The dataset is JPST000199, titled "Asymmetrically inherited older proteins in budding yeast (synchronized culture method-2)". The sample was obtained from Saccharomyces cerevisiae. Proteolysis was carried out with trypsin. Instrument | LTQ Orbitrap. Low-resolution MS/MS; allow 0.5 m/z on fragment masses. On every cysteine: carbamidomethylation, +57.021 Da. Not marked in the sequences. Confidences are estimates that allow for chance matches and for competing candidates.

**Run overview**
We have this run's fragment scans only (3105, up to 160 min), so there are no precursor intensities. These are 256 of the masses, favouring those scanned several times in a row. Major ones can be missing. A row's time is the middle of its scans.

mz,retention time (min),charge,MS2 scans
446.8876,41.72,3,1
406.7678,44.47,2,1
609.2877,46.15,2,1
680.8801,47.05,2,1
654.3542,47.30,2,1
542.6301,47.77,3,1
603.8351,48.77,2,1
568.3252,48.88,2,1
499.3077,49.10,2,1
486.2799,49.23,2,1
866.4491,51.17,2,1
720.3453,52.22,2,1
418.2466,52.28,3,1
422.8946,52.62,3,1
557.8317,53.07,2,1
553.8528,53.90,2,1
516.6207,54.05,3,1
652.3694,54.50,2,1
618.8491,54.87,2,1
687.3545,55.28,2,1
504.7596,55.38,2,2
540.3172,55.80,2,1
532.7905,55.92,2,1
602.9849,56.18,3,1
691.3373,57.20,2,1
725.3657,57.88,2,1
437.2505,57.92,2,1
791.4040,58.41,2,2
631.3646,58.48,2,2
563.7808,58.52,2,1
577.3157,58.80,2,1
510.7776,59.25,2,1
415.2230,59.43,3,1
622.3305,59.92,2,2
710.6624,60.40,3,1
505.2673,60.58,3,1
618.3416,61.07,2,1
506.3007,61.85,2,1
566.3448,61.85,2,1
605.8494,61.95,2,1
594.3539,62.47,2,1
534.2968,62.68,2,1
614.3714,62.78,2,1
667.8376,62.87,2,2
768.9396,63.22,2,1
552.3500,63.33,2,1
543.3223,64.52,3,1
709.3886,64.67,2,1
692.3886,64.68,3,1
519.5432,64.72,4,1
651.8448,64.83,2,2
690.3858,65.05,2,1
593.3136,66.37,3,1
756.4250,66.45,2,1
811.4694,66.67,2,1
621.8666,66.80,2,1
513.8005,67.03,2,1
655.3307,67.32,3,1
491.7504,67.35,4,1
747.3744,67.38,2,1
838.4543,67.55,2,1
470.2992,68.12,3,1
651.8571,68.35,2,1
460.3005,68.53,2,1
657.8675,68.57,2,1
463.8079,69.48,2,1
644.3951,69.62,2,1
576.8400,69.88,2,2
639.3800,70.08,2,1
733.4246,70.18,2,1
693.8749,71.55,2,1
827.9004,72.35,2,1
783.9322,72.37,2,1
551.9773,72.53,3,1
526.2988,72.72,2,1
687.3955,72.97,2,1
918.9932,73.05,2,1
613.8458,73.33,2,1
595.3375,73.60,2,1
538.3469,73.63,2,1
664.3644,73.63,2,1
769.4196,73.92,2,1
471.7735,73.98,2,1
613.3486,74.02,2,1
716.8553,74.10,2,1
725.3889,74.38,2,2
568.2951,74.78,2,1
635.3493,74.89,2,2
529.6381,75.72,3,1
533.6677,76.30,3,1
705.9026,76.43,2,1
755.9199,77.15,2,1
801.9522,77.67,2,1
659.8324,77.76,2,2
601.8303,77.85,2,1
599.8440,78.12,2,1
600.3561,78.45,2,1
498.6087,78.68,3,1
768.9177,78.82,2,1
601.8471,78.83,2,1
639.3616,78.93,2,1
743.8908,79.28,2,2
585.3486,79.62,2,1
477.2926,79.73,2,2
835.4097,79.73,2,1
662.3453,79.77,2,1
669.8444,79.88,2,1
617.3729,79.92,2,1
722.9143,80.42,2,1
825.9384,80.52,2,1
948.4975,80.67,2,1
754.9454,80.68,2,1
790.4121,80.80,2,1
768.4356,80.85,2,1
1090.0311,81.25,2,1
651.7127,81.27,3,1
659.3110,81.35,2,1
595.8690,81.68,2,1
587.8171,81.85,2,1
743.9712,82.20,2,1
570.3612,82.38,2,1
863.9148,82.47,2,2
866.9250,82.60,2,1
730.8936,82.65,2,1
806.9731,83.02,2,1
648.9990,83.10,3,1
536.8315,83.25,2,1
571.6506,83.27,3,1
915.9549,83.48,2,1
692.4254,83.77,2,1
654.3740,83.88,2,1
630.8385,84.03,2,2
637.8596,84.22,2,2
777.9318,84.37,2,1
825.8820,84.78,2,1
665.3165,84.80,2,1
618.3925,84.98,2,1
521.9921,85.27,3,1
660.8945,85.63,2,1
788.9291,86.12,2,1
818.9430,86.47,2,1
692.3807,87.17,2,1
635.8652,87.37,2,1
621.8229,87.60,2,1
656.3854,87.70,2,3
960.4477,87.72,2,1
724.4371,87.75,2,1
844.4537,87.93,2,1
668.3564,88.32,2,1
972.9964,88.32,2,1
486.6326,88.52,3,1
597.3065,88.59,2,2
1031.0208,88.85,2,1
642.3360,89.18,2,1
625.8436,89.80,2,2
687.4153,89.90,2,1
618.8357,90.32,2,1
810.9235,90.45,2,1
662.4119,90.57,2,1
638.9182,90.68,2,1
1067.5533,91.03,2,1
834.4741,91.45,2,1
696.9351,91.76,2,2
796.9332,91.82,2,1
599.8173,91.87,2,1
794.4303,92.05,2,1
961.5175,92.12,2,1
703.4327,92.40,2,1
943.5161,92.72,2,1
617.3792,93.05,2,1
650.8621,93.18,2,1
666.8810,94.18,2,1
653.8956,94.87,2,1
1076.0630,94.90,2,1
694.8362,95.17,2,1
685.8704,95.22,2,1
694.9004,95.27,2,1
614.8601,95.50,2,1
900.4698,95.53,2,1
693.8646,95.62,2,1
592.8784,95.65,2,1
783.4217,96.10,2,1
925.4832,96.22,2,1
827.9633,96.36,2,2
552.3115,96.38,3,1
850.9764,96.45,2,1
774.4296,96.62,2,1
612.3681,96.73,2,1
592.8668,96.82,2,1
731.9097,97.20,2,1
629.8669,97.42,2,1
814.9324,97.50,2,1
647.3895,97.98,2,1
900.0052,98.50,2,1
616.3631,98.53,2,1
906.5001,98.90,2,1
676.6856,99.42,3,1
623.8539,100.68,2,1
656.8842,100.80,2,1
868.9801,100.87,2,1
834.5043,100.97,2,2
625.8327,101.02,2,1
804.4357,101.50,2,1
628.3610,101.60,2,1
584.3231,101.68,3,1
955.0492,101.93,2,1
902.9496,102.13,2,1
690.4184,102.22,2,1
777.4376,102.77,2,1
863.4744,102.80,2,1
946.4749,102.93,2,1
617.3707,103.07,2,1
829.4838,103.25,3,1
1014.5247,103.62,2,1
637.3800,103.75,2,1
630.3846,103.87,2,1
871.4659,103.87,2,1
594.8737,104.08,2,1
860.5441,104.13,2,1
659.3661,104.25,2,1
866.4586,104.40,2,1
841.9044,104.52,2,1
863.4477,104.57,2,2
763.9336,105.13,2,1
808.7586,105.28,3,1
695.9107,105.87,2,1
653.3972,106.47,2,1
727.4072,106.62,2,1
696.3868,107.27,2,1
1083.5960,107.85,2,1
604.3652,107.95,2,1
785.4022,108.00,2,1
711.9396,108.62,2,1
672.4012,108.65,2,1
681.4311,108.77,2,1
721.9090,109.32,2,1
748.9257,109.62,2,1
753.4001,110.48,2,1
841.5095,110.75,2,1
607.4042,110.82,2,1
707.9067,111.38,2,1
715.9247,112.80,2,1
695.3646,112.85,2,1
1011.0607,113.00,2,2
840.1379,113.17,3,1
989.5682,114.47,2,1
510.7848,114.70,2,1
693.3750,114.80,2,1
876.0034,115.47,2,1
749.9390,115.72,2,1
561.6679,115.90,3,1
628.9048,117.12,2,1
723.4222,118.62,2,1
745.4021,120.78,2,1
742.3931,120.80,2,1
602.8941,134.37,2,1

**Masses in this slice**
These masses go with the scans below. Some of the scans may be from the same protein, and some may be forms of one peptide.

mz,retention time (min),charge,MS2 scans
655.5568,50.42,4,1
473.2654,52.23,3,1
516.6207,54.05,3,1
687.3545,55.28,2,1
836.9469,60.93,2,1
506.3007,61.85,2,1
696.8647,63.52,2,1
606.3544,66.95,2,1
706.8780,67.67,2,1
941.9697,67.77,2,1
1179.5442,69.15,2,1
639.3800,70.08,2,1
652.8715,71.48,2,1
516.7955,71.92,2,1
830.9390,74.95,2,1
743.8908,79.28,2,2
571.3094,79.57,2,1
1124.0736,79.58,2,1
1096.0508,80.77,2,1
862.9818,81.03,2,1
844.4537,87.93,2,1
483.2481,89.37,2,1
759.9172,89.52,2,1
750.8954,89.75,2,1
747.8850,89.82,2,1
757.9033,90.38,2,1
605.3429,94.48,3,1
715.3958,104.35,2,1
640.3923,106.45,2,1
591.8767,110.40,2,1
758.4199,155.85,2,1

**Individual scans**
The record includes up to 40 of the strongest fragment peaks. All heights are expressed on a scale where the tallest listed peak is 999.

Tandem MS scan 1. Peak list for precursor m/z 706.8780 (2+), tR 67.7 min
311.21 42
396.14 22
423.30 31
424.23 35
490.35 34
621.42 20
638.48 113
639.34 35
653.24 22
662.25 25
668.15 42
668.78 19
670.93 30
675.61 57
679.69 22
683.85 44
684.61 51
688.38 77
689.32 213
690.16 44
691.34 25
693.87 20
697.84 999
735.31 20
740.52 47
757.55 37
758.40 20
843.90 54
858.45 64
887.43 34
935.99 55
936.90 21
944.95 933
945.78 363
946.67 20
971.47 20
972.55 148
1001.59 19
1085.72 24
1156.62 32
Peptide call: CGLHVAHSYLKK
Probability: 0.90
From: Protein GAL3 (GAL3, P13045)
Fragment ions:
311.21 42 unknown
396.14 22 unknown
423.30 31 unknown
424.23 35 unknown
490.35 34 unknown
621.42 20 unknown
638.48 113 y5 or b6
639.34 35 unknown
653.24 22 unknown
662.25 25 unknown
668.15 42 unknown
668.78 19 unknown
670.93 30 unknown
675.61 57 unknown
679.69 22 unknown
683.85 44 unknown
684.61 51 unknown
688.38 77 unknown
689.32 213 unknown
690.16 44 unknown
691.34 25 unknown
693.87 20 unknown
697.84 999 precursor-H2O(2+)
735.31 20 unknown
740.52 47 unknown
757.55 37 unknown
758.40 20 unknown
843.90 54 unknown
858.45 64 unknown
887.43 34 unknown
935.99 55 unknown
936.90 21 unknown
944.95 933 unknown
945.78 363 unknown
946.67 20 unknown
971.47 20 unknown
972.55 148 unknown
1001.59 19 unknown
1085.72 24 unknown
1156.62 32 unknown

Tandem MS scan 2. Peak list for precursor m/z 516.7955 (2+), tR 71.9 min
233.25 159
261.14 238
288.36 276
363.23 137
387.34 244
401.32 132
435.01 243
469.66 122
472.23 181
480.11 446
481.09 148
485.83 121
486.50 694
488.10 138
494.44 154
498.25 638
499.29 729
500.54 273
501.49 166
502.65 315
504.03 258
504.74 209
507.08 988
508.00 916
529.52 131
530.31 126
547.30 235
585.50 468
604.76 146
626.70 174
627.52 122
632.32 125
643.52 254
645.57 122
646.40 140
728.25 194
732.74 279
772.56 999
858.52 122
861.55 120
Peptide call: GNEFVVVIR
Probability: 0.99
From: Multisubstrate pseudouridine synthase 7 (PUS7, Q08647)
Fragment ions:
233.25 159 unknown
261.14 238 unknown
288.36 276 y2
363.23 137 unknown
387.34 244 y3
401.32 132 unknown
435.01 243 unknown
469.66 122 unknown
472.23 181 unknown
480.11 446 unknown
481.09 148 unknown
485.83 121 unknown
486.50 694 y4
488.10 138 unknown
494.44 154 unknown
498.25 638 unknown
499.29 729 unknown
500.54 273 unknown
501.49 166 unknown
502.65 315 unknown
504.03 258 unknown
504.74 209 unknown
507.08 988 unknown
508.00 916 unknown
529.52 131 unknown
530.31 126 unknown
547.30 235 b5
585.50 468 y5
604.76 146 unknown
626.70 174 unknown
627.52 122 unknown
632.32 125 unknown
643.52 254 unknown
645.57 122 unknown
646.40 140 b6
728.25 194 unknown
732.74 279 y6
772.56 999 unknown
858.52 122 b8
861.55 120 y7

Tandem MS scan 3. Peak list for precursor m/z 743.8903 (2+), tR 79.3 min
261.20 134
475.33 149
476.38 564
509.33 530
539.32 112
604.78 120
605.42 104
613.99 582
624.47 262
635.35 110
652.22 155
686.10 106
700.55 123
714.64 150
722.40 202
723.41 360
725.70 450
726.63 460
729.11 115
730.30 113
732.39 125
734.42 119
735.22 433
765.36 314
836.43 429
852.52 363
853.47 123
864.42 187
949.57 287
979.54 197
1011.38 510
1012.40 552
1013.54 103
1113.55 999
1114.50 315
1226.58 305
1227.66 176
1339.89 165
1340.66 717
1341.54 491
Peptide call: IFITCSCEPLIK[Label:13C(6)]
Probability: 0.99
From: Dol-P-Glc:Glc(2)Man(9)GlcNAc(2)-PP-Dol alpha-1,2-glucosyltransferase (DIE2, P50076)
Fragment ions:
261.20 134 b2
475.33 149 b4
476.38 564 y4
509.33 530 unknown
539.32 112 unknown
604.78 120 y10-H2O(2+)
605.42 104 y5
613.99 582 y10(2+)
624.47 262 unknown
635.35 110 b5
652.22 155 unknown
686.10 106 unknown
700.55 123 unknown
714.64 150 unknown
722.40 202 b6
723.41 360 unknown
725.70 450 unknown
726.63 460 unknown
729.11 115 unknown
730.30 113 unknown
732.39 125 unknown
734.42 119 unknown
735.22 433 precursor-H2O(2+)
765.36 314 y6
836.43 429 unknown
852.52 363 y7
853.47 123 y7 M+1
864.42 187 b7-H2O
949.57 287 unknown
979.54 197 unknown
1011.38 510 b8
1012.40 552 y8
1013.54 103 y8 M+1
1113.55 999 y9
1114.50 315 y9 M+1
1226.58 305 y10
1227.66 176 y10 M+1
1339.89 165 unknown
1340.66 717 unknown
1341.54 491 unknown

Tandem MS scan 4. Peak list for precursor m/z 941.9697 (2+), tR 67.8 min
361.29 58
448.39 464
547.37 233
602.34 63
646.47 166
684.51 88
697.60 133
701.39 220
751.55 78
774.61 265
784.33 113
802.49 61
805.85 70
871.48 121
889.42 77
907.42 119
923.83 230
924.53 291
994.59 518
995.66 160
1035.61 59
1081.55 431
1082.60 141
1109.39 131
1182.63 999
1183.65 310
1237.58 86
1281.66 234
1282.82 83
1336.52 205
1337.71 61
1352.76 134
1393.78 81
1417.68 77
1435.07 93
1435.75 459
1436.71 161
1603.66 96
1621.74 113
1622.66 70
Peptide call: ICQEAVTSGYQVVSVSR
Probability: 0.99
From: MIOREX complex component 2 (COQ11, Q05892)
Fragment ions:
361.29 58 y3
448.39 464 y4
547.37 233 y5
602.34 63 b5
646.47 166 y6
684.51 88 unknown
697.60 133 unknown
701.39 220 b6
751.55 78 unknown
774.61 265 y7
784.33 113 b7-H2O
802.49 61 b7
805.85 70 y15(2+)
871.48 121 b8-H2O
889.42 77 b8
907.42 119 unknown
923.83 230 unknown
924.53 291 unknown
994.59 518 y9
995.66 160 y9 M+1
1035.61 59 unknown
1081.55 431 y10
1082.60 141 y10 M+1
1109.39 131 b10
1182.63 999 y11
1183.65 310 y11 M+1
1237.58 86 b11
1281.66 234 y12
1282.82 83 y12 M+1
1336.52 205 b12
1337.71 61 b12 M+1
1352.76 134 y13
1393.78 81 unknown
1417.68 77 b13-H2O
1435.07 93 unknown
1435.75 459 b13
1436.71 161 b13 M+1
1603.66 96 unknown
1621.74 113 b15
1622.66 70 b15 M+1

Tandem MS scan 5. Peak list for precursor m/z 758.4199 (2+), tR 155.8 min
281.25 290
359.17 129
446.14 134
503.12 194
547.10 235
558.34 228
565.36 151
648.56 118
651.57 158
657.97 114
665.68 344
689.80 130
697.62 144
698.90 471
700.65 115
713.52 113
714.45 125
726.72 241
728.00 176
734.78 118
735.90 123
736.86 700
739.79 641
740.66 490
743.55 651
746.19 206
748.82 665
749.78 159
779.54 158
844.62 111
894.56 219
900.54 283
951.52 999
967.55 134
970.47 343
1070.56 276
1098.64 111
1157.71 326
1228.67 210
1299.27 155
Peptide call: unidentified

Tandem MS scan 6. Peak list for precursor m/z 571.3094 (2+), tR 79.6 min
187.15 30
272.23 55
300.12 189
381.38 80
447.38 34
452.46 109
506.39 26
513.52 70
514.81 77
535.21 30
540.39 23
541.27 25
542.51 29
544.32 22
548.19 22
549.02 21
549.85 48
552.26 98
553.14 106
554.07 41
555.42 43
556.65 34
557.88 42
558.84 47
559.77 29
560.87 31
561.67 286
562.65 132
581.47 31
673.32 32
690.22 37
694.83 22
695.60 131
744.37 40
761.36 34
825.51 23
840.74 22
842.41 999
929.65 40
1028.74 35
Peptide call: IWFNEASLR[Label:13C(6)]
Probability: 0.99
From: Peroxisomal membrane protein PEX25 (PEX25, Q02969)
Fragment ions:
187.15 30 unknown
272.23 55 a2
300.12 189 b2
381.38 80 y3
447.38 34 b3
452.46 109 y4
506.39 26 unknown
513.52 70 unknown
514.81 77 unknown
535.21 30 unknown
540.39 23 unknown
541.27 25 unknown
542.51 29 unknown
544.32 22 b4-NH3
548.19 22 unknown
549.02 21 unknown
549.85 48 unknown
552.26 98 unknown
553.14 106 unknown
554.07 41 unknown
555.42 43 unknown
556.65 34 unknown
557.88 42 unknown
558.84 47 unknown
559.77 29 unknown
560.87 31 unknown
561.67 286 unknown
562.65 132 unknown
581.47 31 y5
673.32 32 b5-NH3
690.22 37 unknown
694.83 22 unknown
695.60 131 y6
744.37 40 b6-NH3
761.36 34 b6
825.51 23 y7-NH3
840.74 22 unknown
842.41 999 y7
929.65 40 unknown
1028.74 35 y8

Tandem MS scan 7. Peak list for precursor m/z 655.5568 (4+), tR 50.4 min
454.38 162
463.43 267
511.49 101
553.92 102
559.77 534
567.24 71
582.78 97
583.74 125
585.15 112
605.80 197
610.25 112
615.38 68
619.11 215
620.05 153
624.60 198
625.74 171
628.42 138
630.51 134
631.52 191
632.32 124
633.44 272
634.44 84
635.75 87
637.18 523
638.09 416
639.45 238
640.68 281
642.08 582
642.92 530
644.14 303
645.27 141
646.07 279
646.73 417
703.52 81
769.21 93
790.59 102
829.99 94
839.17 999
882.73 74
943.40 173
Peptide call: HDASSSPSSSPSSSPSIPNNDAVHVR
Probability: 0.90
From: Protein ZDS1 (ZDS1, P50111)
Fragment ions:
454.38 162 unknown
463.43 267 unknown
511.49 101 y9(2+)
553.92 102 unknown
559.77 534 y16(3+)
567.24 71 b6-H2O
582.78 97 unknown
583.74 125 unknown
585.15 112 b6
605.80 197 unknown
610.25 112 unknown
615.38 68 unknown
619.11 215 unknown
620.05 153 unknown
624.60 198 unknown
625.74 171 unknown
628.42 138 unknown
630.51 134 unknown
631.52 191 unknown
632.32 124 unknown
633.44 272 unknown
634.44 84 unknown
635.75 87 unknown
637.18 523 unknown
638.09 416 unknown
639.45 238 unknown
640.68 281 unknown
642.08 582 unknown
642.92 530 unknown
644.14 303 unknown
645.27 141 unknown
646.07 279 unknown
646.73 417 y19(3+)
703.52 81 y13(2+)
769.21 93 b8
790.59 102 y15(2+)
829.99 94 unknown
839.17 999 y16(2+)
882.73 74 y17(2+)
943.40 173 b10

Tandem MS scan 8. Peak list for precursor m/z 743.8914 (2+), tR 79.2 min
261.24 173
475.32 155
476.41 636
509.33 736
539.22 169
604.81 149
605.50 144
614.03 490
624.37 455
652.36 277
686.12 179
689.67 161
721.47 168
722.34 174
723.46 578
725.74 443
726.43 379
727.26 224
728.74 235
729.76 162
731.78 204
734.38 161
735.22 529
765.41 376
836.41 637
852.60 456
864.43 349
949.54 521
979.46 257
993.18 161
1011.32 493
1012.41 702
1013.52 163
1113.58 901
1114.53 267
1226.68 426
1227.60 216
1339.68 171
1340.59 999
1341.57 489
The same precursor as scan 3 and at about the same time. Recurring here: that scan's y4, y5, y6, y7, y8, y9, y10 and y10(2+).
Peptide call: IFITCSCEPLIK[Label:13C(6)]
Probability: 0.99
From: Dol-P-Glc:Glc(2)Man(9)GlcNAc(2)-PP-Dol alpha-1,2-glucosyltransferase (DIE2, P50076)
Fragment ions:
261.24 173 b2
475.32 155 b4
476.41 636 y4
509.33 736 unknown
539.22 169 unknown
604.81 149 y10-H2O(2+)
605.50 144 y5
614.03 490 y10(2+)
624.37 455 unknown
652.36 277 unknown
686.12 179 unknown
689.67 161 unknown
721.47 168 unknown
722.34 174 b6
723.46 578 unknown
725.74 443 unknown
726.43 379 unknown
727.26 224 unknown
728.74 235 unknown
729.76 162 unknown
731.78 204 unknown
734.38 161 unknown
735.22 529 precursor-H2O(2+)
765.41 376 y6
836.41 637 unknown
852.60 456 y7
864.43 349 b7-H2O
949.54 521 unknown
979.46 257 unknown
993.18 161 unknown
1011.32 493 b8
1012.41 702 y8
1013.52 163 y8 M+1
1113.58 901 y9
1114.53 267 y9 M+1
1226.68 426 y10
1227.60 216 y10 M+1
1339.68 171 unknown
1340.59 999 unknown
1341.57 489 unknown

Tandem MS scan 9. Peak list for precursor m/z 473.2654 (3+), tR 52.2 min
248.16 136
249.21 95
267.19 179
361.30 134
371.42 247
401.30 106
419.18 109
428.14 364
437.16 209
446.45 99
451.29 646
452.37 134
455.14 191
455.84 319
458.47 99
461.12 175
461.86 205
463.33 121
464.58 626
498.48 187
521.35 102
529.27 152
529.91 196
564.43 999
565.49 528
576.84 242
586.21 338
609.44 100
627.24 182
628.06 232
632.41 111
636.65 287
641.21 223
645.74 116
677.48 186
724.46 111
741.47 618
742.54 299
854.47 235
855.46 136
Peptide call: HEAIILNEHLTK
Probability: 0.99
From: GRIP domain-containing protein RUD3 (RUD3, Q12234)
Fragment ions:
248.16 136 y2
249.21 95 unknown
267.19 179 b2
361.30 134 y3
371.42 247 y6(2+)
401.30 106 unknown
419.18 109 unknown
428.14 364 y7(2+)
437.16 209 unknown
446.45 99 unknown
451.29 646 b4
452.37 134 b4 M+1
455.14 191 unknown
455.84 319 unknown
458.47 99 unknown
461.12 175 b8(2+)
461.86 205 unknown
463.33 121 unknown
464.58 626 unknown
498.48 187 y4
521.35 102 unknown
529.27 152 b9(2+)
529.91 196 unknown
564.43 999 b5
565.49 528 unknown
576.84 242 unknown
586.21 338 b10(2+)
609.44 100 y5-H2O
627.24 182 unknown
628.06 232 unknown
632.41 111 unknown
636.65 287 b11(2+)
641.21 223 y11(2+)
645.74 116 unknown
677.48 186 b6
724.46 111 y6-NH3
741.47 618 y6
742.54 299 y6 M+1
854.47 235 y7
855.46 136 y7 M+1

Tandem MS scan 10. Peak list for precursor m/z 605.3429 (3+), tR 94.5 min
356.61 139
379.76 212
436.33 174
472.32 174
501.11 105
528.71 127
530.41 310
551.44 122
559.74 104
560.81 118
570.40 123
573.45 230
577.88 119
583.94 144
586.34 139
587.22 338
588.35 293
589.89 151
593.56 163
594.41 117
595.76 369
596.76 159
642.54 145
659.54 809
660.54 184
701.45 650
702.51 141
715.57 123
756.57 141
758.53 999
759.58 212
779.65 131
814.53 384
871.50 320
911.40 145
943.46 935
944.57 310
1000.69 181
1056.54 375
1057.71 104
Peptide call: RNDTTLLEIVENLKR
Probability: 0.99
From: NAD-specific glutamate dehydrogenase (GDH2, P33327)
Fragment ions:
356.61 139 unknown
379.76 212 y6(2+)
436.33 174 y7(2+)
472.32 174 b8(2+)
501.11 105 y8(2+)
528.71 127 unknown
530.41 310 y4
551.44 122 unknown
559.74 104 unknown
560.81 118 unknown
570.40 123 unknown
573.45 230 unknown
577.88 119 unknown
583.94 144 unknown
586.34 139 unknown
587.22 338 unknown
588.35 293 unknown
589.89 151 unknown
593.56 163 unknown
594.41 117 unknown
595.76 369 unknown
596.76 159 unknown
642.54 145 unknown
659.54 809 y5
660.54 184 y5 M+1
701.45 650 b6
702.51 141 b6 M+1
715.57 123 unknown
756.57 141 b13(2+)
758.53 999 y6
759.58 212 y6 M+1
779.65 131 unknown
814.53 384 b7
871.50 320 y7
911.40 145 unknown
943.46 935 b8
944.57 310 b8 M+1
1000.69 181 y8
1056.54 375 b9
1057.71 104 b9 M+1

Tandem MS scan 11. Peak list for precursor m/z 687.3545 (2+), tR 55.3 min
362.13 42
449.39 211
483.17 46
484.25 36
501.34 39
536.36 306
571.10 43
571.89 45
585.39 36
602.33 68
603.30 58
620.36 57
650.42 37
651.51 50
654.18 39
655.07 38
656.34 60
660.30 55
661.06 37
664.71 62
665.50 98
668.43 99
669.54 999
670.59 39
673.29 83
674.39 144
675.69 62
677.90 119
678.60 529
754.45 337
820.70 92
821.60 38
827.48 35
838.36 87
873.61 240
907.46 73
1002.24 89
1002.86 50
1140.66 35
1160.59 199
Peptide call: VNGTELAFSSQSK[Label:13C(6)]
Probability: 0.55
Not ruled out: anything else - 0.45
From: Clustered mitochondria protein 1 (CLU1, Q03690), if the peptide is right
Fragment ions:
362.13 42 unknown
449.39 211 unknown
483.17 46 b5-H2O
484.25 36 unknown
501.34 39 b5
536.36 306 unknown
571.10 43 unknown
571.89 45 unknown
585.39 36 unknown
602.33 68 unknown
603.30 58 unknown
620.36 57 unknown
650.42 37 unknown
651.51 50 unknown
654.18 39 unknown
655.07 38 unknown
656.34 60 unknown
660.30 55 unknown
661.06 37 unknown
664.71 62 unknown
665.50 98 unknown
668.43 99 b7-NH3
669.54 999 unknown
670.59 39 unknown
673.29 83 unknown
674.39 144 unknown
675.69 62 unknown
677.90 119 unknown
678.60 529 precursor-H2O(2+)
754.45 337 unknown
820.70 92 unknown
821.60 38 unknown
827.48 35 unknown
838.36 87 unknown
873.61 240 y8
907.46 73 unknown
1002.24 89 unknown
1002.86 50 unknown
1140.66 35 unknown
1160.59 199 y11

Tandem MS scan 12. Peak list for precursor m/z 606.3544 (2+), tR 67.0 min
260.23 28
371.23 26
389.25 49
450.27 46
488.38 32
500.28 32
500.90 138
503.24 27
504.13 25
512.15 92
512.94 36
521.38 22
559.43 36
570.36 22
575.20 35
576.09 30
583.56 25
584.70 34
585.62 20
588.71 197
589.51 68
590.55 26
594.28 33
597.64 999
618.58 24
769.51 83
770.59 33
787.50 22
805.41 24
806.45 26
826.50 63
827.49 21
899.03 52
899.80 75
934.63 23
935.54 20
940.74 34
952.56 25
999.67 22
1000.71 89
Peptide call: IGTNGPIAVEIK
Probability: 0.99
From: Protein BUR2 (BUR2, Q05949)
Fragment ions:
260.23 28 y2
371.23 26 y3-H2O
389.25 49 y3
450.27 46 unknown
488.38 32 y4
500.28 32 unknown
500.90 138 unknown
503.24 27 unknown
504.13 25 unknown
512.15 92 unknown
512.94 36 unknown
521.38 22 y10(2+)
559.43 36 y5
570.36 22 unknown
575.20 35 unknown
576.09 30 unknown
583.56 25 unknown
584.70 34 unknown
585.62 20 unknown
588.71 197 unknown
589.51 68 unknown
590.55 26 unknown
594.28 33 unknown
597.64 999 precursor-H2O(2+)
618.58 24 unknown
769.51 83 y7
770.59 33 y7 M+1
787.50 22 unknown
805.41 24 b9-H2O
806.45 26 b9-NH3
826.50 63 y8
827.49 21 y8 M+1
899.03 52 unknown
899.80 75 unknown
934.63 23 unknown
935.54 20 unknown
940.74 34 unknown
952.56 25 b10
999.67 22 unknown
1000.71 89 unknown

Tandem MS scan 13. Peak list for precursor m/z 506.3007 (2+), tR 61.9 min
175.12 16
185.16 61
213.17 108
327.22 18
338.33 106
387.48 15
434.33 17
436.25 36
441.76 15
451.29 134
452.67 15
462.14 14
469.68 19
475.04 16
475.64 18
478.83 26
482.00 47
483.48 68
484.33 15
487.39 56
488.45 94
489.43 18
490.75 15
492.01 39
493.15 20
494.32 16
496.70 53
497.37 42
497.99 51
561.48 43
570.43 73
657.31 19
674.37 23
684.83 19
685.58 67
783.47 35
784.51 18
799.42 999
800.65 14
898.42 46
Peptide call: IVNDLIYR[Label:13C(6)]
Probability: 0.95
From: Coatomer subunit gamma (SEC21, P32074)
Fragment ions:
175.12 16 unknown
185.16 61 a2
213.17 108 b2
327.22 18 unknown
338.33 106 unknown
387.48 15 unknown
434.33 17 unknown
436.25 36 unknown
441.76 15 unknown
451.29 134 unknown
452.67 15 unknown
462.14 14 unknown
469.68 19 unknown
475.04 16 unknown
475.64 18 unknown
478.83 26 unknown
482.00 47 unknown
483.48 68 unknown
484.33 15 unknown
487.39 56 unknown
488.45 94 unknown
489.43 18 unknown
490.75 15 unknown
492.01 39 unknown
493.15 20 unknown
494.32 16 unknown
496.70 53 unknown
497.37 42 precursor-H2O(2+)
497.99 51 unknown
561.48 43 unknown
570.43 73 y4
657.31 19 unknown
674.37 23 unknown
684.83 19 unknown
685.58 67 unknown
783.47 35 unknown
784.51 18 unknown
799.42 999 y6
800.65 14 unknown
898.42 46 y7

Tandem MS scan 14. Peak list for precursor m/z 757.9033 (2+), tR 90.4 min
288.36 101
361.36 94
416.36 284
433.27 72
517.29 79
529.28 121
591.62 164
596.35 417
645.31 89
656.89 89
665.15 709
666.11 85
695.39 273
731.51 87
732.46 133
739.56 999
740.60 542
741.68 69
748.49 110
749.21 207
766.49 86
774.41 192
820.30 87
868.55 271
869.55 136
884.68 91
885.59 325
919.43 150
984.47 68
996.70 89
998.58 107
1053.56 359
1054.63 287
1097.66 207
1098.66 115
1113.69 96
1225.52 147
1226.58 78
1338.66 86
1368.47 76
Peptide call: VIGNMILDEQNLR
Probability: 0.55
Not ruled out: anything else - 0.45
From: Mitotic check point protein BFA1 (BFA1, P47113), if the peptide is right
Fragment ions:
288.36 101 y2
361.36 94 unknown
416.36 284 unknown
433.27 72 unknown
517.29 79 unknown
529.28 121 unknown
591.62 164 unknown
596.35 417 unknown
645.31 89 unknown
656.89 89 unknown
665.15 709 unknown
666.11 85 unknown
695.39 273 unknown
731.51 87 unknown
732.46 133 unknown
739.56 999 unknown
740.60 542 unknown
741.68 69 unknown
748.49 110 unknown
749.21 207 precursor-H2O(2+)
766.49 86 unknown
774.41 192 y6
820.30 87 unknown
868.55 271 unknown
869.55 136 unknown
884.68 91 unknown
885.59 325 unknown
919.43 150 unknown
984.47 68 unknown
996.70 89 unknown
998.58 107 unknown
1053.56 359 unknown
1054.63 287 unknown
1097.66 207 unknown
1098.66 115 unknown
1113.69 96 b10
1225.52 147 unknown
1226.58 78 unknown
1338.66 86 unknown
1368.47 76 unknown

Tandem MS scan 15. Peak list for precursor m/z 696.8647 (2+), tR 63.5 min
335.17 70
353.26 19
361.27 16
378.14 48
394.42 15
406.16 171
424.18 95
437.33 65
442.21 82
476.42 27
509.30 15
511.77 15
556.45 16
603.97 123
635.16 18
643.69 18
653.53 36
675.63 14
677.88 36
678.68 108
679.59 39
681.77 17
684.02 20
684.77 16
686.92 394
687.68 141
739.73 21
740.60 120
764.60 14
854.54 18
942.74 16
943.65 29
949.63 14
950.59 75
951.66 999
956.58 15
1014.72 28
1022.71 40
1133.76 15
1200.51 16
Peptide call: EGPSAPNPSLYVR[Label:13C(6)]
Probability: 0.99
From: Coatomer subunit gamma (SEC21, P32074)
Fragment ions:
335.17 70 unknown
353.26 19 unknown
361.27 16 unknown
378.14 48 unknown
394.42 15 unknown
406.16 171 unknown
424.18 95 b5-H2O
437.33 65 unknown
442.21 82 b5
476.42 27 y8(2+)
509.30 15 unknown
511.77 15 unknown
556.45 16 unknown
603.97 123 y11(2+)
635.16 18 unknown
643.69 18 unknown
653.53 36 b7
675.63 14 unknown
677.88 36 unknown
678.68 108 unknown
679.59 39 unknown
681.77 17 unknown
684.02 20 unknown
684.77 16 unknown
686.92 394 unknown
687.68 141 unknown
739.73 21 unknown
740.60 120 y6
764.60 14 unknown
854.54 18 unknown
942.74 16 unknown
943.65 29 unknown
949.63 14 unknown
950.59 75 b10
951.66 999 y8
956.58 15 unknown
1014.72 28 unknown
1022.71 40 y9
1133.76 15 unknown
1200.51 16 unknown

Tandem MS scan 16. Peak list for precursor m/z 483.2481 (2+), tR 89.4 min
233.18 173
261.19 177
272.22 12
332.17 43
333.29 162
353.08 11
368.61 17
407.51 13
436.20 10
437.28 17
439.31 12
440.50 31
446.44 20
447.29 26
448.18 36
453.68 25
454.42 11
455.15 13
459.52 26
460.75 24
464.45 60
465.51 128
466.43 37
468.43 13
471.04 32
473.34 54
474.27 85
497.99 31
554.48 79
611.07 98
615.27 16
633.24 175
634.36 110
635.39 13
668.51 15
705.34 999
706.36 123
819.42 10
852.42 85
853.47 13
Peptide call: IFAWDWK
Probability: 0.99
From: tRNA (guanine-N(7)-)-methyltransferase non-catalytic subunit TRM82 (TRM82, Q03774)
Fragment ions:
233.18 173 a2
261.19 177 b2
272.22 12 unknown
332.17 43 b3
333.29 162 y2
353.08 11 unknown
368.61 17 unknown
407.51 13 unknown
436.20 10 unknown
437.28 17 unknown
439.31 12 unknown
440.50 31 unknown
446.44 20 unknown
447.29 26 unknown
448.18 36 y3
453.68 25 unknown
454.42 11 unknown
455.15 13 unknown
459.52 26 unknown
460.75 24 unknown
464.45 60 unknown
465.51 128 unknown
466.43 37 unknown
468.43 13 unknown
471.04 32 unknown
473.34 54 unknown
474.27 85 precursor-H2O(2+)
497.99 31 unknown
554.48 79 unknown
611.07 98 unknown
615.27 16 unknown
633.24 175 b5
634.36 110 unknown
635.39 13 unknown
668.51 15 unknown
705.34 999 y5
706.36 123 y5 M+1
819.42 10 b6
852.42 85 y6
853.47 13 y6 M+1

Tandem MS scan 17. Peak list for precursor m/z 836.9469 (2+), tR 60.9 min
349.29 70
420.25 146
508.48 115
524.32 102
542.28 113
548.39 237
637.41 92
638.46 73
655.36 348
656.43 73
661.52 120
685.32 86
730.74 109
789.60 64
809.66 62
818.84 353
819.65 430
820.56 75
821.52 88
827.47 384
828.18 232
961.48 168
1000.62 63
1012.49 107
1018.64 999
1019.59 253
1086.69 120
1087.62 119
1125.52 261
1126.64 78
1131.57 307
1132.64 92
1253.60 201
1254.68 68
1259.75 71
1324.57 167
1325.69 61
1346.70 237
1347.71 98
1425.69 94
Peptide call: AAAISQIGDGQIQATTK
Probability: 0.99
From: Cell wall mannoprotein PIR1 (PIR1, Q03178)
Fragment ions:
349.29 70 y3
420.25 146 y4
508.48 115 unknown
524.32 102 b6-H2O
542.28 113 b6
548.39 237 y5
637.41 92 b7-H2O
638.46 73 unknown
655.36 348 b7
656.43 73 b7 M+1
661.52 120 y6
685.32 86 unknown
730.74 109 unknown
789.60 64 y7
809.66 62 unknown
818.84 353 unknown
819.65 430 unknown
820.56 75 unknown
821.52 88 unknown
827.47 384 b9
828.18 232 precursor-H2O(2+)
961.48 168 y9
1000.62 63 y10-H2O
1012.49 107 b11
1018.64 999 y10
1019.59 253 y10 M+1
1086.69 120 unknown
1087.62 119 unknown
1125.52 261 b12
1126.64 78 b12 M+1
1131.57 307 y11
1132.64 92 y11 M+1
1253.60 201 b13
1254.68 68 b13 M+1
1259.75 71 y12
1324.57 167 b14
1325.69 61 b14 M+1
1346.70 237 y13
1347.71 98 y13 M+1
1425.69 94 b15

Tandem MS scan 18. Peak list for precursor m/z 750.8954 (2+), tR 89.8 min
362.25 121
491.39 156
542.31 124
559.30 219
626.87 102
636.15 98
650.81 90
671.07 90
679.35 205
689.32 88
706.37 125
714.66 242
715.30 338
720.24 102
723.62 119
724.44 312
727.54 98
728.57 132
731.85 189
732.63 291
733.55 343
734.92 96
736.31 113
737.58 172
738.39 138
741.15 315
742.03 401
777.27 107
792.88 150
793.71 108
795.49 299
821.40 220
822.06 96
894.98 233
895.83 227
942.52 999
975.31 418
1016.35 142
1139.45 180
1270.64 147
Peptide call: VMTNIFANLENTK[Label:13C(6)]
Probability: 0.80
Not ruled out: anything else - 0.20
From: Histone deacetylase RPD3 (RPD3, P32561), if the peptide is right
Fragment ions:
362.25 121 unknown
491.39 156 unknown
542.31 124 b5-NH3
559.30 219 b5
626.87 102 unknown
636.15 98 y11(2+)
650.81 90 unknown
671.07 90 unknown
679.35 205 unknown
689.32 88 b6-NH3
706.37 125 b6
714.66 242 unknown
715.30 338 unknown
720.24 102 unknown
723.62 119 unknown
724.44 312 y6
727.54 98 unknown
728.57 132 unknown
731.85 189 unknown
732.63 291 unknown
733.55 343 unknown
734.92 96 unknown
736.31 113 unknown
737.58 172 unknown
738.39 138 unknown
741.15 315 unknown
742.03 401 precursor-H2O(2+)
777.27 107 b7
792.88 150 unknown
793.71 108 unknown
795.49 299 y7
821.40 220 unknown
822.06 96 unknown
894.98 233 unknown
895.83 227 unknown
942.52 999 y8
975.31 418 unknown
1016.35 142 unknown
1139.45 180 unknown
1270.64 147 y11

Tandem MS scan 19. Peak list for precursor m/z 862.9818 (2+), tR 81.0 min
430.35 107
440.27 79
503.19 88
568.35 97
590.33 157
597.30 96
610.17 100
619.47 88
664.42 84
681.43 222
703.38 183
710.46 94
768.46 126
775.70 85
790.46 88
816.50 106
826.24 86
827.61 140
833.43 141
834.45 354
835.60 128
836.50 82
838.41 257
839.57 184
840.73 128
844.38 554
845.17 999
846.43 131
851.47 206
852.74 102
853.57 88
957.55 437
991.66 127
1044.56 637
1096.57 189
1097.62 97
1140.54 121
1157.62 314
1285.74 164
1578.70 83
Peptide call: LNVLQLSTPQQNELK
Probability: 0.90
From: Uncharacterized protein YMR124W (YMR124W, P39523)
Fragment ions:
430.35 107 unknown
440.27 79 b4
503.19 88 y4
568.35 97 b5
590.33 157 unknown
597.30 96 unknown
610.17 100 unknown
619.47 88 unknown
664.42 84 b6-NH3
681.43 222 b6
703.38 183 unknown
710.46 94 unknown
768.46 126 b7
775.70 85 unknown
790.46 88 unknown
816.50 106 unknown
826.24 86 unknown
827.61 140 unknown
833.43 141 unknown
834.45 354 unknown
835.60 128 unknown
836.50 82 unknown
838.41 257 y7-H2O
839.57 184 unknown
840.73 128 unknown
844.38 554 unknown
845.17 999 unknown
846.43 131 unknown
851.47 206 b8-H2O
852.74 102 unknown
853.57 88 unknown
957.55 437 y8
991.66 127 unknown
1044.56 637 y9
1096.57 189 unknown
1097.62 97 unknown
1140.54 121 y10-NH3
1157.62 314 y10
1285.74 164 y11
1578.70 83 unknown

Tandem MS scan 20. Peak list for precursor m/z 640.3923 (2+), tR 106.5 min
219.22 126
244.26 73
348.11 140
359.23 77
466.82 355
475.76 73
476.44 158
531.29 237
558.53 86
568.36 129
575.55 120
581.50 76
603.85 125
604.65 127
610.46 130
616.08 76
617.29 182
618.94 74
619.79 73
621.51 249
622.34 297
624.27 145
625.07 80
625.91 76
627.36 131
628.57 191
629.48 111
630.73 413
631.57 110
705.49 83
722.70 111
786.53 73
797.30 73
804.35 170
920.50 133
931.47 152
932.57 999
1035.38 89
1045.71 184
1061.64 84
Peptide call: AFEPIFVPLIK[Label:13C(6)]
Probability: 0.99
From: Uroporphyrinogen-III synthase (HEM4, P06174)
Fragment ions:
219.22 126 b2
244.26 73 unknown
348.11 140 b3
359.23 77 unknown
466.82 355 y8(2+)
475.76 73 unknown
476.44 158 y4
531.29 237 unknown
558.53 86 b5 or y5-NH3
568.36 129 unknown
575.55 120 y5
581.50 76 unknown
603.85 125 unknown
604.65 127 unknown
610.46 130 unknown
616.08 76 unknown
617.29 182 unknown
618.94 74 unknown
619.79 73 unknown
621.51 249 unknown
622.34 297 unknown
624.27 145 unknown
625.07 80 unknown
625.91 76 unknown
627.36 131 unknown
628.57 191 unknown
629.48 111 unknown
630.73 413 unknown
631.57 110 unknown
705.49 83 b6
722.70 111 y6
786.53 73 b7-H2O
797.30 73 unknown
804.35 170 b7
920.50 133 unknown
931.47 152 unknown
932.57 999 y8
1035.38 89 unknown
1045.71 184 unknown
1061.64 84 y9

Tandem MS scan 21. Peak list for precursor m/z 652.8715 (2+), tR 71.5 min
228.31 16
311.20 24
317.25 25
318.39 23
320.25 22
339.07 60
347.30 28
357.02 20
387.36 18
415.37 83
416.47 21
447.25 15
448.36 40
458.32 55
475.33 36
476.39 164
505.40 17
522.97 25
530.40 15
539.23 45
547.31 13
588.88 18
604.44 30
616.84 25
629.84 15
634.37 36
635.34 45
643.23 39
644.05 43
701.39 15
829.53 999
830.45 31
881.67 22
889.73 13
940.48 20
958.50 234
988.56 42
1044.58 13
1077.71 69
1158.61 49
Peptide call: TSMRVKPSASLK
Probability: 0.85
Not ruled out: anything else - 0.15
From: Nucleoporin POM152 (POM152, P39685)
Fragment ions:
228.31 16 unknown
311.20 24 unknown
317.25 25 unknown
318.39 23 unknown
320.25 22 b3
339.07 60 unknown
347.30 28 y3
357.02 20 unknown
387.36 18 unknown
415.37 83 y8(2+)
416.47 21 unknown
447.25 15 unknown
448.36 40 a4
458.32 55 b4-H2O
475.33 36 unknown
476.39 164 b4
505.40 17 y5
522.97 25 unknown
530.40 15 unknown
539.23 45 unknown
547.31 13 unknown
588.88 18 unknown
604.44 30 unknown
616.84 25 unknown
629.84 15 unknown
634.37 36 unknown
635.34 45 unknown
643.23 39 unknown
644.05 43 precursor-H2O(2+)
701.39 15 unknown
829.53 999 y8
830.45 31 y8 M+1
881.67 22 unknown
889.73 13 unknown
940.48 20 b9-H2O
958.50 234 b9
988.56 42 unknown
1044.58 13 unknown
1077.71 69 unknown
1158.61 49 b11

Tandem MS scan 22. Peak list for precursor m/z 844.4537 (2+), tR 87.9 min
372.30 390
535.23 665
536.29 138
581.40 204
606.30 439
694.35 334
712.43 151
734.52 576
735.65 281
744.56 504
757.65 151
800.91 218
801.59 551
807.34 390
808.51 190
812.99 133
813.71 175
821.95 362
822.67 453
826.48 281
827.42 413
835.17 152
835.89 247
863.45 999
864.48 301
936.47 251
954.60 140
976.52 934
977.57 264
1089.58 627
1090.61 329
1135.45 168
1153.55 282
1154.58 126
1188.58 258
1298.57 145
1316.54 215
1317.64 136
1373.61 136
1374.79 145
Peptide call: LSNANVVQETLKDTR
Probability: 0.90
From: Exodeoxyribonuclease 1 (EXO1, P39875)
Fragment ions:
372.30 390 unknown
535.23 665 unknown
536.29 138 unknown
581.40 204 b6-H2O
606.30 439 unknown
694.35 334 unknown
712.43 151 unknown
734.52 576 unknown
735.65 281 unknown
744.56 504 y13(2+)
757.65 151 b14(2+)
800.91 218 unknown
801.59 551 unknown
807.34 390 unknown
808.51 190 unknown
812.99 133 unknown
813.71 175 unknown
821.95 362 unknown
822.67 453 unknown
826.48 281 b8
827.42 413 unknown
835.17 152 unknown
835.89 247 unknown
863.45 999 unknown
864.48 301 unknown
936.47 251 unknown
954.60 140 unknown
976.52 934 unknown
977.57 264 unknown
1089.58 627 y9
1090.61 329 y9 M+1
1135.45 168 unknown
1153.55 282 unknown
1154.58 126 unknown
1188.58 258 y10
1298.57 145 unknown
1316.54 215 unknown
1317.64 136 unknown
1373.61 136 y12
1374.79 145 y12 M+1

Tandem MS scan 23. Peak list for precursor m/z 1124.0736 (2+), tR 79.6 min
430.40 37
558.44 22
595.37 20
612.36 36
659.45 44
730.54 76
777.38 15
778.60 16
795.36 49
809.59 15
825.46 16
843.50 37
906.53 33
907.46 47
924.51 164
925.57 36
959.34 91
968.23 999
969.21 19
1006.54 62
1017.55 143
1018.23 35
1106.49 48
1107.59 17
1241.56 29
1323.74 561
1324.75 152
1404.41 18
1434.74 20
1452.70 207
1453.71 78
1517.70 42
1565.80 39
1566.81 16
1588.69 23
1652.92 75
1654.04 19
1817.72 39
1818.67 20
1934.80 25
Peptide call: VNVPGQSIEPGYYIATQGPTR
Probability: 0.99
From: Tyrosine-protein phosphatase 1 (PTP1, P25044)
Fragment ions:
430.40 37 y4
558.44 22 y5
595.37 20 b6
612.36 36 unknown
659.45 44 y6
730.54 76 y7
777.38 15 b8-H2O
778.60 16 unknown
795.36 49 b8
809.59 15 unknown
825.46 16 y8-H2O
843.50 37 y8
906.53 33 b9-H2O
907.46 47 b9-NH3
924.51 164 b9
925.57 36 b9 M+1
959.34 91 y18-H2O(2+)
968.23 999 y18(2+)
969.21 19 unknown
1006.54 62 y9
1017.55 143 y19(2+)
1018.23 35 unknown
1106.49 48 unknown
1107.59 17 unknown
1241.56 29 b12
1323.74 561 y12
1324.75 152 y12 M+1
1404.41 18 unknown
1434.74 20 y13-H2O
1452.70 207 y13
1453.71 78 y13 M+1
1517.70 42 b14
1565.80 39 y14
1566.81 16 y14 M+1
1588.69 23 b15
1652.92 75 y15
1654.04 19 y15 M+1
1817.72 39 b17
1818.67 20 b17 M+1
1934.80 25 y18

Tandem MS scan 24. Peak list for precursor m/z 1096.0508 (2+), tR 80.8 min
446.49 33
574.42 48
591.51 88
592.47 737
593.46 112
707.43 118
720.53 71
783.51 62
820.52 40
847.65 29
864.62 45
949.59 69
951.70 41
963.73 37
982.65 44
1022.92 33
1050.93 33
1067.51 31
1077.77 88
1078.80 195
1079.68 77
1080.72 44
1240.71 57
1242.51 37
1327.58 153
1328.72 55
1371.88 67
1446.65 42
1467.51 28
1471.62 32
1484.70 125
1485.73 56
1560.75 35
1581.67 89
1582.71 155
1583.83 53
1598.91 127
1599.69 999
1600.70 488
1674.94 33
Peptide call: K[Label:13C(6)]VTGMNNLSCMEIDPSAALK[Label:13C(6)]
Probability: 0.90
From: ATPase GET3 (GET3, Q12154)
Fragment ions:
446.49 33 unknown
574.42 48 y6-H2O
591.51 88 unknown
592.47 737 y6
593.46 112 y6 M+1
707.43 118 y7
720.53 71 unknown
783.51 62 unknown
820.52 40 y8
847.65 29 b8-NH3
864.62 45 b8
949.59 69 y9
951.70 41 b9
963.73 37 unknown
982.65 44 unknown
1022.92 33 unknown
1050.93 33 unknown
1067.51 31 unknown
1077.77 88 unknown
1078.80 195 unknown
1079.68 77 unknown
1080.72 44 unknown
1240.71 57 y11
1242.51 37 b11
1327.58 153 y12
1328.72 55 y12 M+1
1371.88 67 b12
1446.65 42 unknown
1467.51 28 unknown
1471.62 32 unknown
1484.70 125 b13
1485.73 56 b13 M+1
1560.75 35 unknown
1581.67 89 b14-H2O
1582.71 155 b14-NH3
1583.83 53 b14-NH3 M+1
1598.91 127 unknown
1599.69 999 b14
1600.70 488 b14 M+1
1674.94 33 unknown

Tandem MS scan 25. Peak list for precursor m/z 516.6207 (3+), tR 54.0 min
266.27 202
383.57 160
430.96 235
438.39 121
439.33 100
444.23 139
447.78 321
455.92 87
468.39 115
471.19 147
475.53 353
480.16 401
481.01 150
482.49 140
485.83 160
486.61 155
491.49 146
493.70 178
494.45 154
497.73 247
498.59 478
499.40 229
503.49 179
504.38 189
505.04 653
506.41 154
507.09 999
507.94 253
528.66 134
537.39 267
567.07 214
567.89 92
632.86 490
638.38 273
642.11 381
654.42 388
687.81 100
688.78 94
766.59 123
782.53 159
Peptide call: K[Label:13C(6)]LNIYQQSEGDLK[Label:13C(6)]
Probability: 0.99
From: Nucleolar protein 16 (NOP16, P40007)
Fragment ions:
266.27 202 y2
383.57 160 unknown
430.96 235 unknown
438.39 121 y4
439.33 100 unknown
444.23 139 unknown
447.78 321 b7(2+)
455.92 87 y8(2+)
468.39 115 unknown
471.19 147 unknown
475.53 353 b4
480.16 401 unknown
481.01 150 unknown
482.49 140 b8-H2O(2+)
485.83 160 unknown
486.61 155 unknown
491.49 146 b8(2+)
493.70 178 unknown
494.45 154 unknown
497.73 247 unknown
498.59 478 unknown
499.40 229 unknown
503.49 179 unknown
504.38 189 unknown
505.04 653 unknown
506.41 154 unknown
507.09 999 unknown
507.94 253 unknown
528.66 134 unknown
537.39 267 y9(2+)
567.07 214 unknown
567.89 92 unknown
632.86 490 b11-H2O(2+)
638.38 273 b5
642.11 381 b11(2+)
654.42 388 y6
687.81 100 unknown
688.78 94 unknown
766.59 123 b6
782.53 159 y7

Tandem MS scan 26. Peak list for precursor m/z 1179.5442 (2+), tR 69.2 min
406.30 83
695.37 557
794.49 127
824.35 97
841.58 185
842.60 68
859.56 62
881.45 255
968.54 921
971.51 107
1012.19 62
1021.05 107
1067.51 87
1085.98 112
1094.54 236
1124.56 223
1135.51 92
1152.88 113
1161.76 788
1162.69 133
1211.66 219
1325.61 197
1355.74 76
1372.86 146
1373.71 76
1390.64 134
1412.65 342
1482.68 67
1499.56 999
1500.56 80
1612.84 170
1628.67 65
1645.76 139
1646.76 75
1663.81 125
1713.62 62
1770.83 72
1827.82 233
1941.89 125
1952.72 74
Peptide call: AVFVNGGTISSNSGVSSVCECAR
Probability: 0.99
From: Translation initiation factor eIF2B subunit beta (GCD7, P32502)
Fragment ions:
406.30 83 y3
695.37 557 y5
794.49 127 y6
824.35 97 unknown
841.58 185 b9-H2O
842.60 68 unknown
859.56 62 b9
881.45 255 y7
968.54 921 y8
971.51 107 y19(2+)
1012.19 62 y20-H2O(2+)
1021.05 107 y20(2+)
1067.51 87 y9
1085.98 112 unknown
1094.54 236 y21(2+)
1124.56 223 y10
1135.51 92 unknown
1152.88 113 unknown
1161.76 788 unknown
1162.69 133 unknown
1211.66 219 y11
1325.61 197 y12
1355.74 76 unknown
1372.86 146 b15-H2O
1373.71 76 unknown
1390.64 134 b15
1412.65 342 y13
1482.68 67 y14-NH3
1499.56 999 y14
1500.56 80 y14 M+1
1612.84 170 y15
1628.67 65 unknown
1645.76 139 b18-H2O
1646.76 75 unknown
1663.81 125 b18
1713.62 62 y16
1770.83 72 y17
1827.82 233 y18
1941.89 125 y19
1952.72 74 b20

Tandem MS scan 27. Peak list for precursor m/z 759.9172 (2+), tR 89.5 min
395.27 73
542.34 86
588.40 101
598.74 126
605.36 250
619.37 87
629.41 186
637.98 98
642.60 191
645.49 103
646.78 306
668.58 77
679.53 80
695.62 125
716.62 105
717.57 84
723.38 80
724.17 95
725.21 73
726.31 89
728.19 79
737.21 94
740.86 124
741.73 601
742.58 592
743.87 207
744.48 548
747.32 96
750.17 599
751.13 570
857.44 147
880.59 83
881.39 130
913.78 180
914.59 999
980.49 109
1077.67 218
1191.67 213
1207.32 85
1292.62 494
Peptide call: IITNYGIDSFTLR[Label:13C(6)]
Probability: 0.99
From: Lysophospholipid acyltransferase (ALE1, Q08548)
Fragment ions:
395.27 73 y3
542.34 86 y4
588.40 101 b5-NH3
598.74 126 unknown
605.36 250 b5
619.37 87 unknown
629.41 186 y5
637.98 98 y11-H2O(2+)
642.60 191 unknown
645.49 103 unknown
646.78 306 y11(2+)
668.58 77 unknown
679.53 80 unknown
695.62 125 unknown
716.62 105 unknown
717.57 84 unknown
723.38 80 unknown
724.17 95 unknown
725.21 73 unknown
726.31 89 unknown
728.19 79 unknown
737.21 94 unknown
740.86 124 unknown
741.73 601 unknown
742.58 592 unknown
743.87 207 unknown
744.48 548 y6
747.32 96 unknown
750.17 599 unknown
751.13 570 unknown
857.44 147 y7
880.59 83 unknown
881.39 130 unknown
913.78 180 unknown
914.59 999 y8
980.49 109 unknown
1077.67 218 y9
1191.67 213 y10
1207.32 85 unknown
1292.62 494 y11

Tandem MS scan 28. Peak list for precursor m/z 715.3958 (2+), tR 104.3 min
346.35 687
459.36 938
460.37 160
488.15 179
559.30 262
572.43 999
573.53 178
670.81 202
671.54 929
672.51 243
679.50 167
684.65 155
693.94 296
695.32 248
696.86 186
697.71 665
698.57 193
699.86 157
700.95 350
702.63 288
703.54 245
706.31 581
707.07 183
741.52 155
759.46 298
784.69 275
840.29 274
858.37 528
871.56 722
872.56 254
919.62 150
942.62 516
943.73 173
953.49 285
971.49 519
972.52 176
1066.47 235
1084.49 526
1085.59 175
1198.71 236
Peptide call: AMGDLASLVLLNGR
Probability: 0.99
From: Ribonuclease P/MRP protein subunit RPP1 (RPP1, P38786)
Fragment ions:
346.35 687 y3
459.36 938 y4
460.37 160 y4 M+1
488.15 179 b5
559.30 262 b6
572.43 999 y5
573.53 178 y5 M+1
670.81 202 unknown
671.54 929 y6
672.51 243 y6 M+1
679.50 167 unknown
684.65 155 unknown
693.94 296 unknown
695.32 248 unknown
696.86 186 unknown
697.71 665 unknown
698.57 193 unknown
699.86 157 unknown
700.95 350 unknown
702.63 288 unknown
703.54 245 unknown
706.31 581 precursor-H2O(2+)
707.07 183 unknown
741.52 155 unknown
759.46 298 b8
784.69 275 y7
840.29 274 unknown
858.37 528 b9
871.56 722 y8
872.56 254 y8 M+1
919.62 150 unknown
942.62 516 y9
943.73 173 y9 M+1
953.49 285 b10-H2O
971.49 519 b10
972.52 176 b10 M+1
1066.47 235 unknown
1084.49 526 unknown
1085.59 175 unknown
1198.71 236 b12

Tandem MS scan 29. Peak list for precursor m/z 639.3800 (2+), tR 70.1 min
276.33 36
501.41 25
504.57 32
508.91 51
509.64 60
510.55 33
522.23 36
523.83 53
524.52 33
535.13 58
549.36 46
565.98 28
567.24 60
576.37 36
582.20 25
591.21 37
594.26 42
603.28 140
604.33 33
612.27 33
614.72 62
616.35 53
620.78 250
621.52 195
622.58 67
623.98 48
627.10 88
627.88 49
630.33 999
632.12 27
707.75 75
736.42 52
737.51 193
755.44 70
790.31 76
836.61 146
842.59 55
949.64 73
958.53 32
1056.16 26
Peptide call: QTVIVVENLTR[Label:13C(6)]
Probability: 0.98
From: [NU+] prion formation protein 1 (NEW1, Q08972)
Fragment ions:
276.33 36 unknown
501.41 25 unknown
504.57 32 unknown
508.91 51 unknown
509.64 60 unknown
510.55 33 unknown
522.23 36 unknown
523.83 53 unknown
524.52 33 b5-NH3
535.13 58 unknown
549.36 46 unknown
565.98 28 unknown
567.24 60 unknown
576.37 36 unknown
582.20 25 unknown
591.21 37 unknown
594.26 42 unknown
603.28 140 unknown
604.33 33 unknown
612.27 33 unknown
614.72 62 unknown
616.35 53 unknown
620.78 250 unknown
621.52 195 y5-NH3
622.58 67 unknown
623.98 48 unknown
627.10 88 unknown
627.88 49 unknown
630.33 999 precursor-H2O(2+)
632.12 27 unknown
707.75 75 unknown
736.42 52 unknown
737.51 193 y6
755.44 70 unknown
790.31 76 unknown
836.61 146 y7
842.59 55 unknown
949.64 73 y8
958.53 32 unknown
1056.16 26 unknown

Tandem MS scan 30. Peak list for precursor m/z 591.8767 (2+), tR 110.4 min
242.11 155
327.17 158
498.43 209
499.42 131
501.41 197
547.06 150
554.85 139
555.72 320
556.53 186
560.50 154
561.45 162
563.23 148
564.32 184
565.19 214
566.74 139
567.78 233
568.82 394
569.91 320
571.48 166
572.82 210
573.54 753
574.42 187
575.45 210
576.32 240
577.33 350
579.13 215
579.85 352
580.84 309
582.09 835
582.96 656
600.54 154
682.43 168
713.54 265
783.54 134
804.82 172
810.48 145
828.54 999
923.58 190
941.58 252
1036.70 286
Peptide call: LGAIDIVQLLK
Probability: 0.99
From: Serine/threonine-protein kinase RIM15 (RIM15, P43565)
Fragment ions:
242.11 155 b3
327.17 158 a4
498.43 209 unknown
499.42 131 unknown
501.41 197 y4
547.06 150 unknown
554.85 139 unknown
555.72 320 unknown
556.53 186 unknown
560.50 154 unknown
561.45 162 unknown
563.23 148 unknown
564.32 184 unknown
565.19 214 unknown
566.74 139 unknown
567.78 233 unknown
568.82 394 unknown
569.91 320 unknown
571.48 166 unknown
572.82 210 unknown
573.54 753 unknown
574.42 187 unknown
575.45 210 unknown
576.32 240 unknown
577.33 350 unknown
579.13 215 unknown
579.85 352 unknown
580.84 309 unknown
582.09 835 unknown
582.96 656 unknown
600.54 154 y5
682.43 168 b7
713.54 265 y6
783.54 134 unknown
804.82 172 unknown
810.48 145 b8
828.54 999 y7
923.58 190 b9
941.58 252 y8
1036.70 286 b10

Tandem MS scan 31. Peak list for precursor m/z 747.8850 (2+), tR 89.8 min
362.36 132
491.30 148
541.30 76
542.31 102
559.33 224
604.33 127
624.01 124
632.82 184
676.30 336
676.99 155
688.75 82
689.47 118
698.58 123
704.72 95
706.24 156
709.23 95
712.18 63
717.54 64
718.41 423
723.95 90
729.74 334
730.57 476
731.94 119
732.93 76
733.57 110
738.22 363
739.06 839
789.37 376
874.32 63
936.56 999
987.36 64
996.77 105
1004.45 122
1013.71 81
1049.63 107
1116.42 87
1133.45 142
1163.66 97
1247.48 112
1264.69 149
Peptide call: VMTNIFANLENTK
Probability: 0.99
From: Histone deacetylase RPD3 (RPD3, P32561)
Fragment ions:
362.36 132 y3
491.30 148 y4
541.30 76 b5-H2O
542.31 102 b5-NH3
559.33 224 b5
604.33 127 y5
624.01 124 y11-H2O(2+)
632.82 184 y11(2+)
676.30 336 unknown
676.99 155 unknown
688.75 82 unknown
689.47 118 b6-NH3 or y12-H2O(2+)
698.58 123 y12(2+)
704.72 95 unknown
706.24 156 unknown
709.23 95 unknown
712.18 63 unknown
717.54 64 unknown
718.41 423 y6
723.95 90 unknown
729.74 334 unknown
730.57 476 unknown
731.94 119 unknown
732.93 76 unknown
733.57 110 unknown
738.22 363 unknown
739.06 839 precursor-H2O(2+)
789.37 376 y7
874.32 63 b8-NH3
936.56 999 y8
987.36 64 unknown
996.77 105 unknown
1004.45 122 b9
1013.71 81 unknown
1049.63 107 y9
1116.42 87 unknown
1133.45 142 unknown
1163.66 97 y10
1247.48 112 unknown
1264.69 149 y11

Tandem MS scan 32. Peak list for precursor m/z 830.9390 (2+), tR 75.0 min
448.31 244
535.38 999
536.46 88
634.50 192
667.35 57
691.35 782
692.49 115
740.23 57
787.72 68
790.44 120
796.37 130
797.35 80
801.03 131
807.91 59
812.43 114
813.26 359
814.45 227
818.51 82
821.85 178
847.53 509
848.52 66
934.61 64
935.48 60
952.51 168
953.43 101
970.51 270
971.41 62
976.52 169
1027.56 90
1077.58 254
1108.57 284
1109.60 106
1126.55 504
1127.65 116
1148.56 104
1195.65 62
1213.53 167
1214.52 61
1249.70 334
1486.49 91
Peptide call: LNAITATEGVGVSCIR
Probability: 0.99
From: Folic acid synthesis protein FOL1 (FOL1, P53848)
Fragment ions:
448.31 244 y3
535.38 999 y4
536.46 88 y4 M+1
634.50 192 y5
667.35 57 b7-H2O
691.35 782 y6
692.49 115 y6 M+1
740.23 57 unknown
787.72 68 unknown
790.44 120 y7
796.37 130 b8-H2O
797.35 80 unknown
801.03 131 unknown
807.91 59 unknown
812.43 114 unknown
813.26 359 unknown
814.45 227 unknown
818.51 82 unknown
821.85 178 precursor-H2O(2+)
847.53 509 y8
848.52 66 y8 M+1
934.61 64 unknown
935.48 60 unknown
952.51 168 b10-H2O
953.43 101 b10-H2O M+1
970.51 270 b10
971.41 62 b10 M+1
976.52 169 y9
1027.56 90 b11
1077.58 254 y10
1108.57 284 b12-H2O
1109.60 106 unknown
1126.55 504 b12
1127.65 116 b12 M+1
1148.56 104 y11
1195.65 62 b13-H2O
1213.53 167 b13
1214.52 61 b13 M+1
1249.70 334 y12
1486.49 91 unknown

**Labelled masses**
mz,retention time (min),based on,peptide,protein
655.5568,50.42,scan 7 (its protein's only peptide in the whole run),HDASSSPSSSPSSSPSIPNNDAVHVR,ZDS1 (rests on one peptide)
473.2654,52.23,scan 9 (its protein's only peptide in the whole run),HEAIILNEHLTK,RUD3 (rests on one peptide)
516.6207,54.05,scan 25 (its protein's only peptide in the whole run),K[Label:13C(6)]LNIYQQSEGDLK[Label:13C(6)],NOP16 (rests on one peptide)
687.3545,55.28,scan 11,VNGTELAFSSQSK[Label:13C(6)] (uncertain),"CLU1, if the peptide is right"
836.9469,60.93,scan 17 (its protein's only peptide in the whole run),AAAISQIGDGQIQATTK,PIR1 (rests on one peptide)
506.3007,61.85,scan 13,IVNDLIYR[Label:13C(6)],SEC21
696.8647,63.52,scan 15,EGPSAPNPSLYVR[Label:13C(6)],SEC21
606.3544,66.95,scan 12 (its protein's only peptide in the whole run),IGTNGPIAVEIK,BUR2 (rests on one peptide)
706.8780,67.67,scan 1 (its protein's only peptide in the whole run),CGLHVAHSYLKK,GAL3 (rests on one peptide)
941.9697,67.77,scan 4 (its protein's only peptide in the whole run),ICQEAVTSGYQVVSVSR,COQ11 (rests on one peptide)
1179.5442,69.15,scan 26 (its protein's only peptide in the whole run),AVFVNGGTISSNSGVSSVCECAR,GCD7 (rests on one peptide)
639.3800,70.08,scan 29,QTVIVVENLTR[Label:13C(6)],NEW1
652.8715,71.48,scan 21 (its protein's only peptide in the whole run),TSMRVKPSASLK,POM152 (rests on one peptide)
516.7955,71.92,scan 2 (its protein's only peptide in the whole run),GNEFVVVIR,PUS7 (rests on one peptide)
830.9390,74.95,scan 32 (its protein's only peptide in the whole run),LNAITATEGVGVSCIR,FOL1 (rests on one peptide)
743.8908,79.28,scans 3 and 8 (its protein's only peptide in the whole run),IFITCSCEPLIK[Label:13C(6)],DIE2 (rests on one peptide)
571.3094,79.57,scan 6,IWFNEASLR[Label:13C(6)],PEX25
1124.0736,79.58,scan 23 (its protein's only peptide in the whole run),VNVPGQSIEPGYYIATQGPTR,PTP1 (rests on one peptide)
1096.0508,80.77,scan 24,K[Label:13C(6)]VTGMNNLSCMEIDPSAALK[Label:13C(6)],GET3
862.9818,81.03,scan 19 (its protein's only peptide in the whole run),LNVLQLSTPQQNELK,YMR124W (rests on one peptide)
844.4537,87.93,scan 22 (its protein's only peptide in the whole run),LSNANVVQETLKDTR,EXO1 (rests on one peptide)
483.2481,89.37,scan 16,IFAWDWK,TRM82
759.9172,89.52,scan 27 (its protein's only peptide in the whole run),IITNYGIDSFTLR[Label:13C(6)],ALE1 (rests on one peptide)
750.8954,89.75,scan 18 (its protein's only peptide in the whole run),VMTNIFANLENTK[Label:13C(6)] (uncertain),"RPD3, if the peptide is right (rests on one peptide)"
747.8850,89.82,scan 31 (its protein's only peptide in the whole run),VMTNIFANLENTK,RPD3 (rests on one peptide)
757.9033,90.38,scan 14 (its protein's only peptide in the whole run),VIGNMILDEQNLR (uncertain),"BFA1, if the peptide is right (rests on one peptide)"
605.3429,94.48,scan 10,RNDTTLLEIVENLKR,GDH2
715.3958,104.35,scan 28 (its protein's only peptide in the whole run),AMGDLASLVLLNGR,RPP1 (rests on one peptide)
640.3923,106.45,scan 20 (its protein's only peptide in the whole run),AFEPIFVPLIK[Label:13C(6)],HEM4 (rests on one peptide)
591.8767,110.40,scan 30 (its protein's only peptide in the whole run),LGAIDIVQLLK,RIM15 (rests on one peptide)
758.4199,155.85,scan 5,unassigned,-

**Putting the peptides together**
- Scans 13 and 15: 2 peptides of Coatomer subunit gamma (SEC21, P32074). These scans cover residues 249-256 and 481-493 of its 935 residues.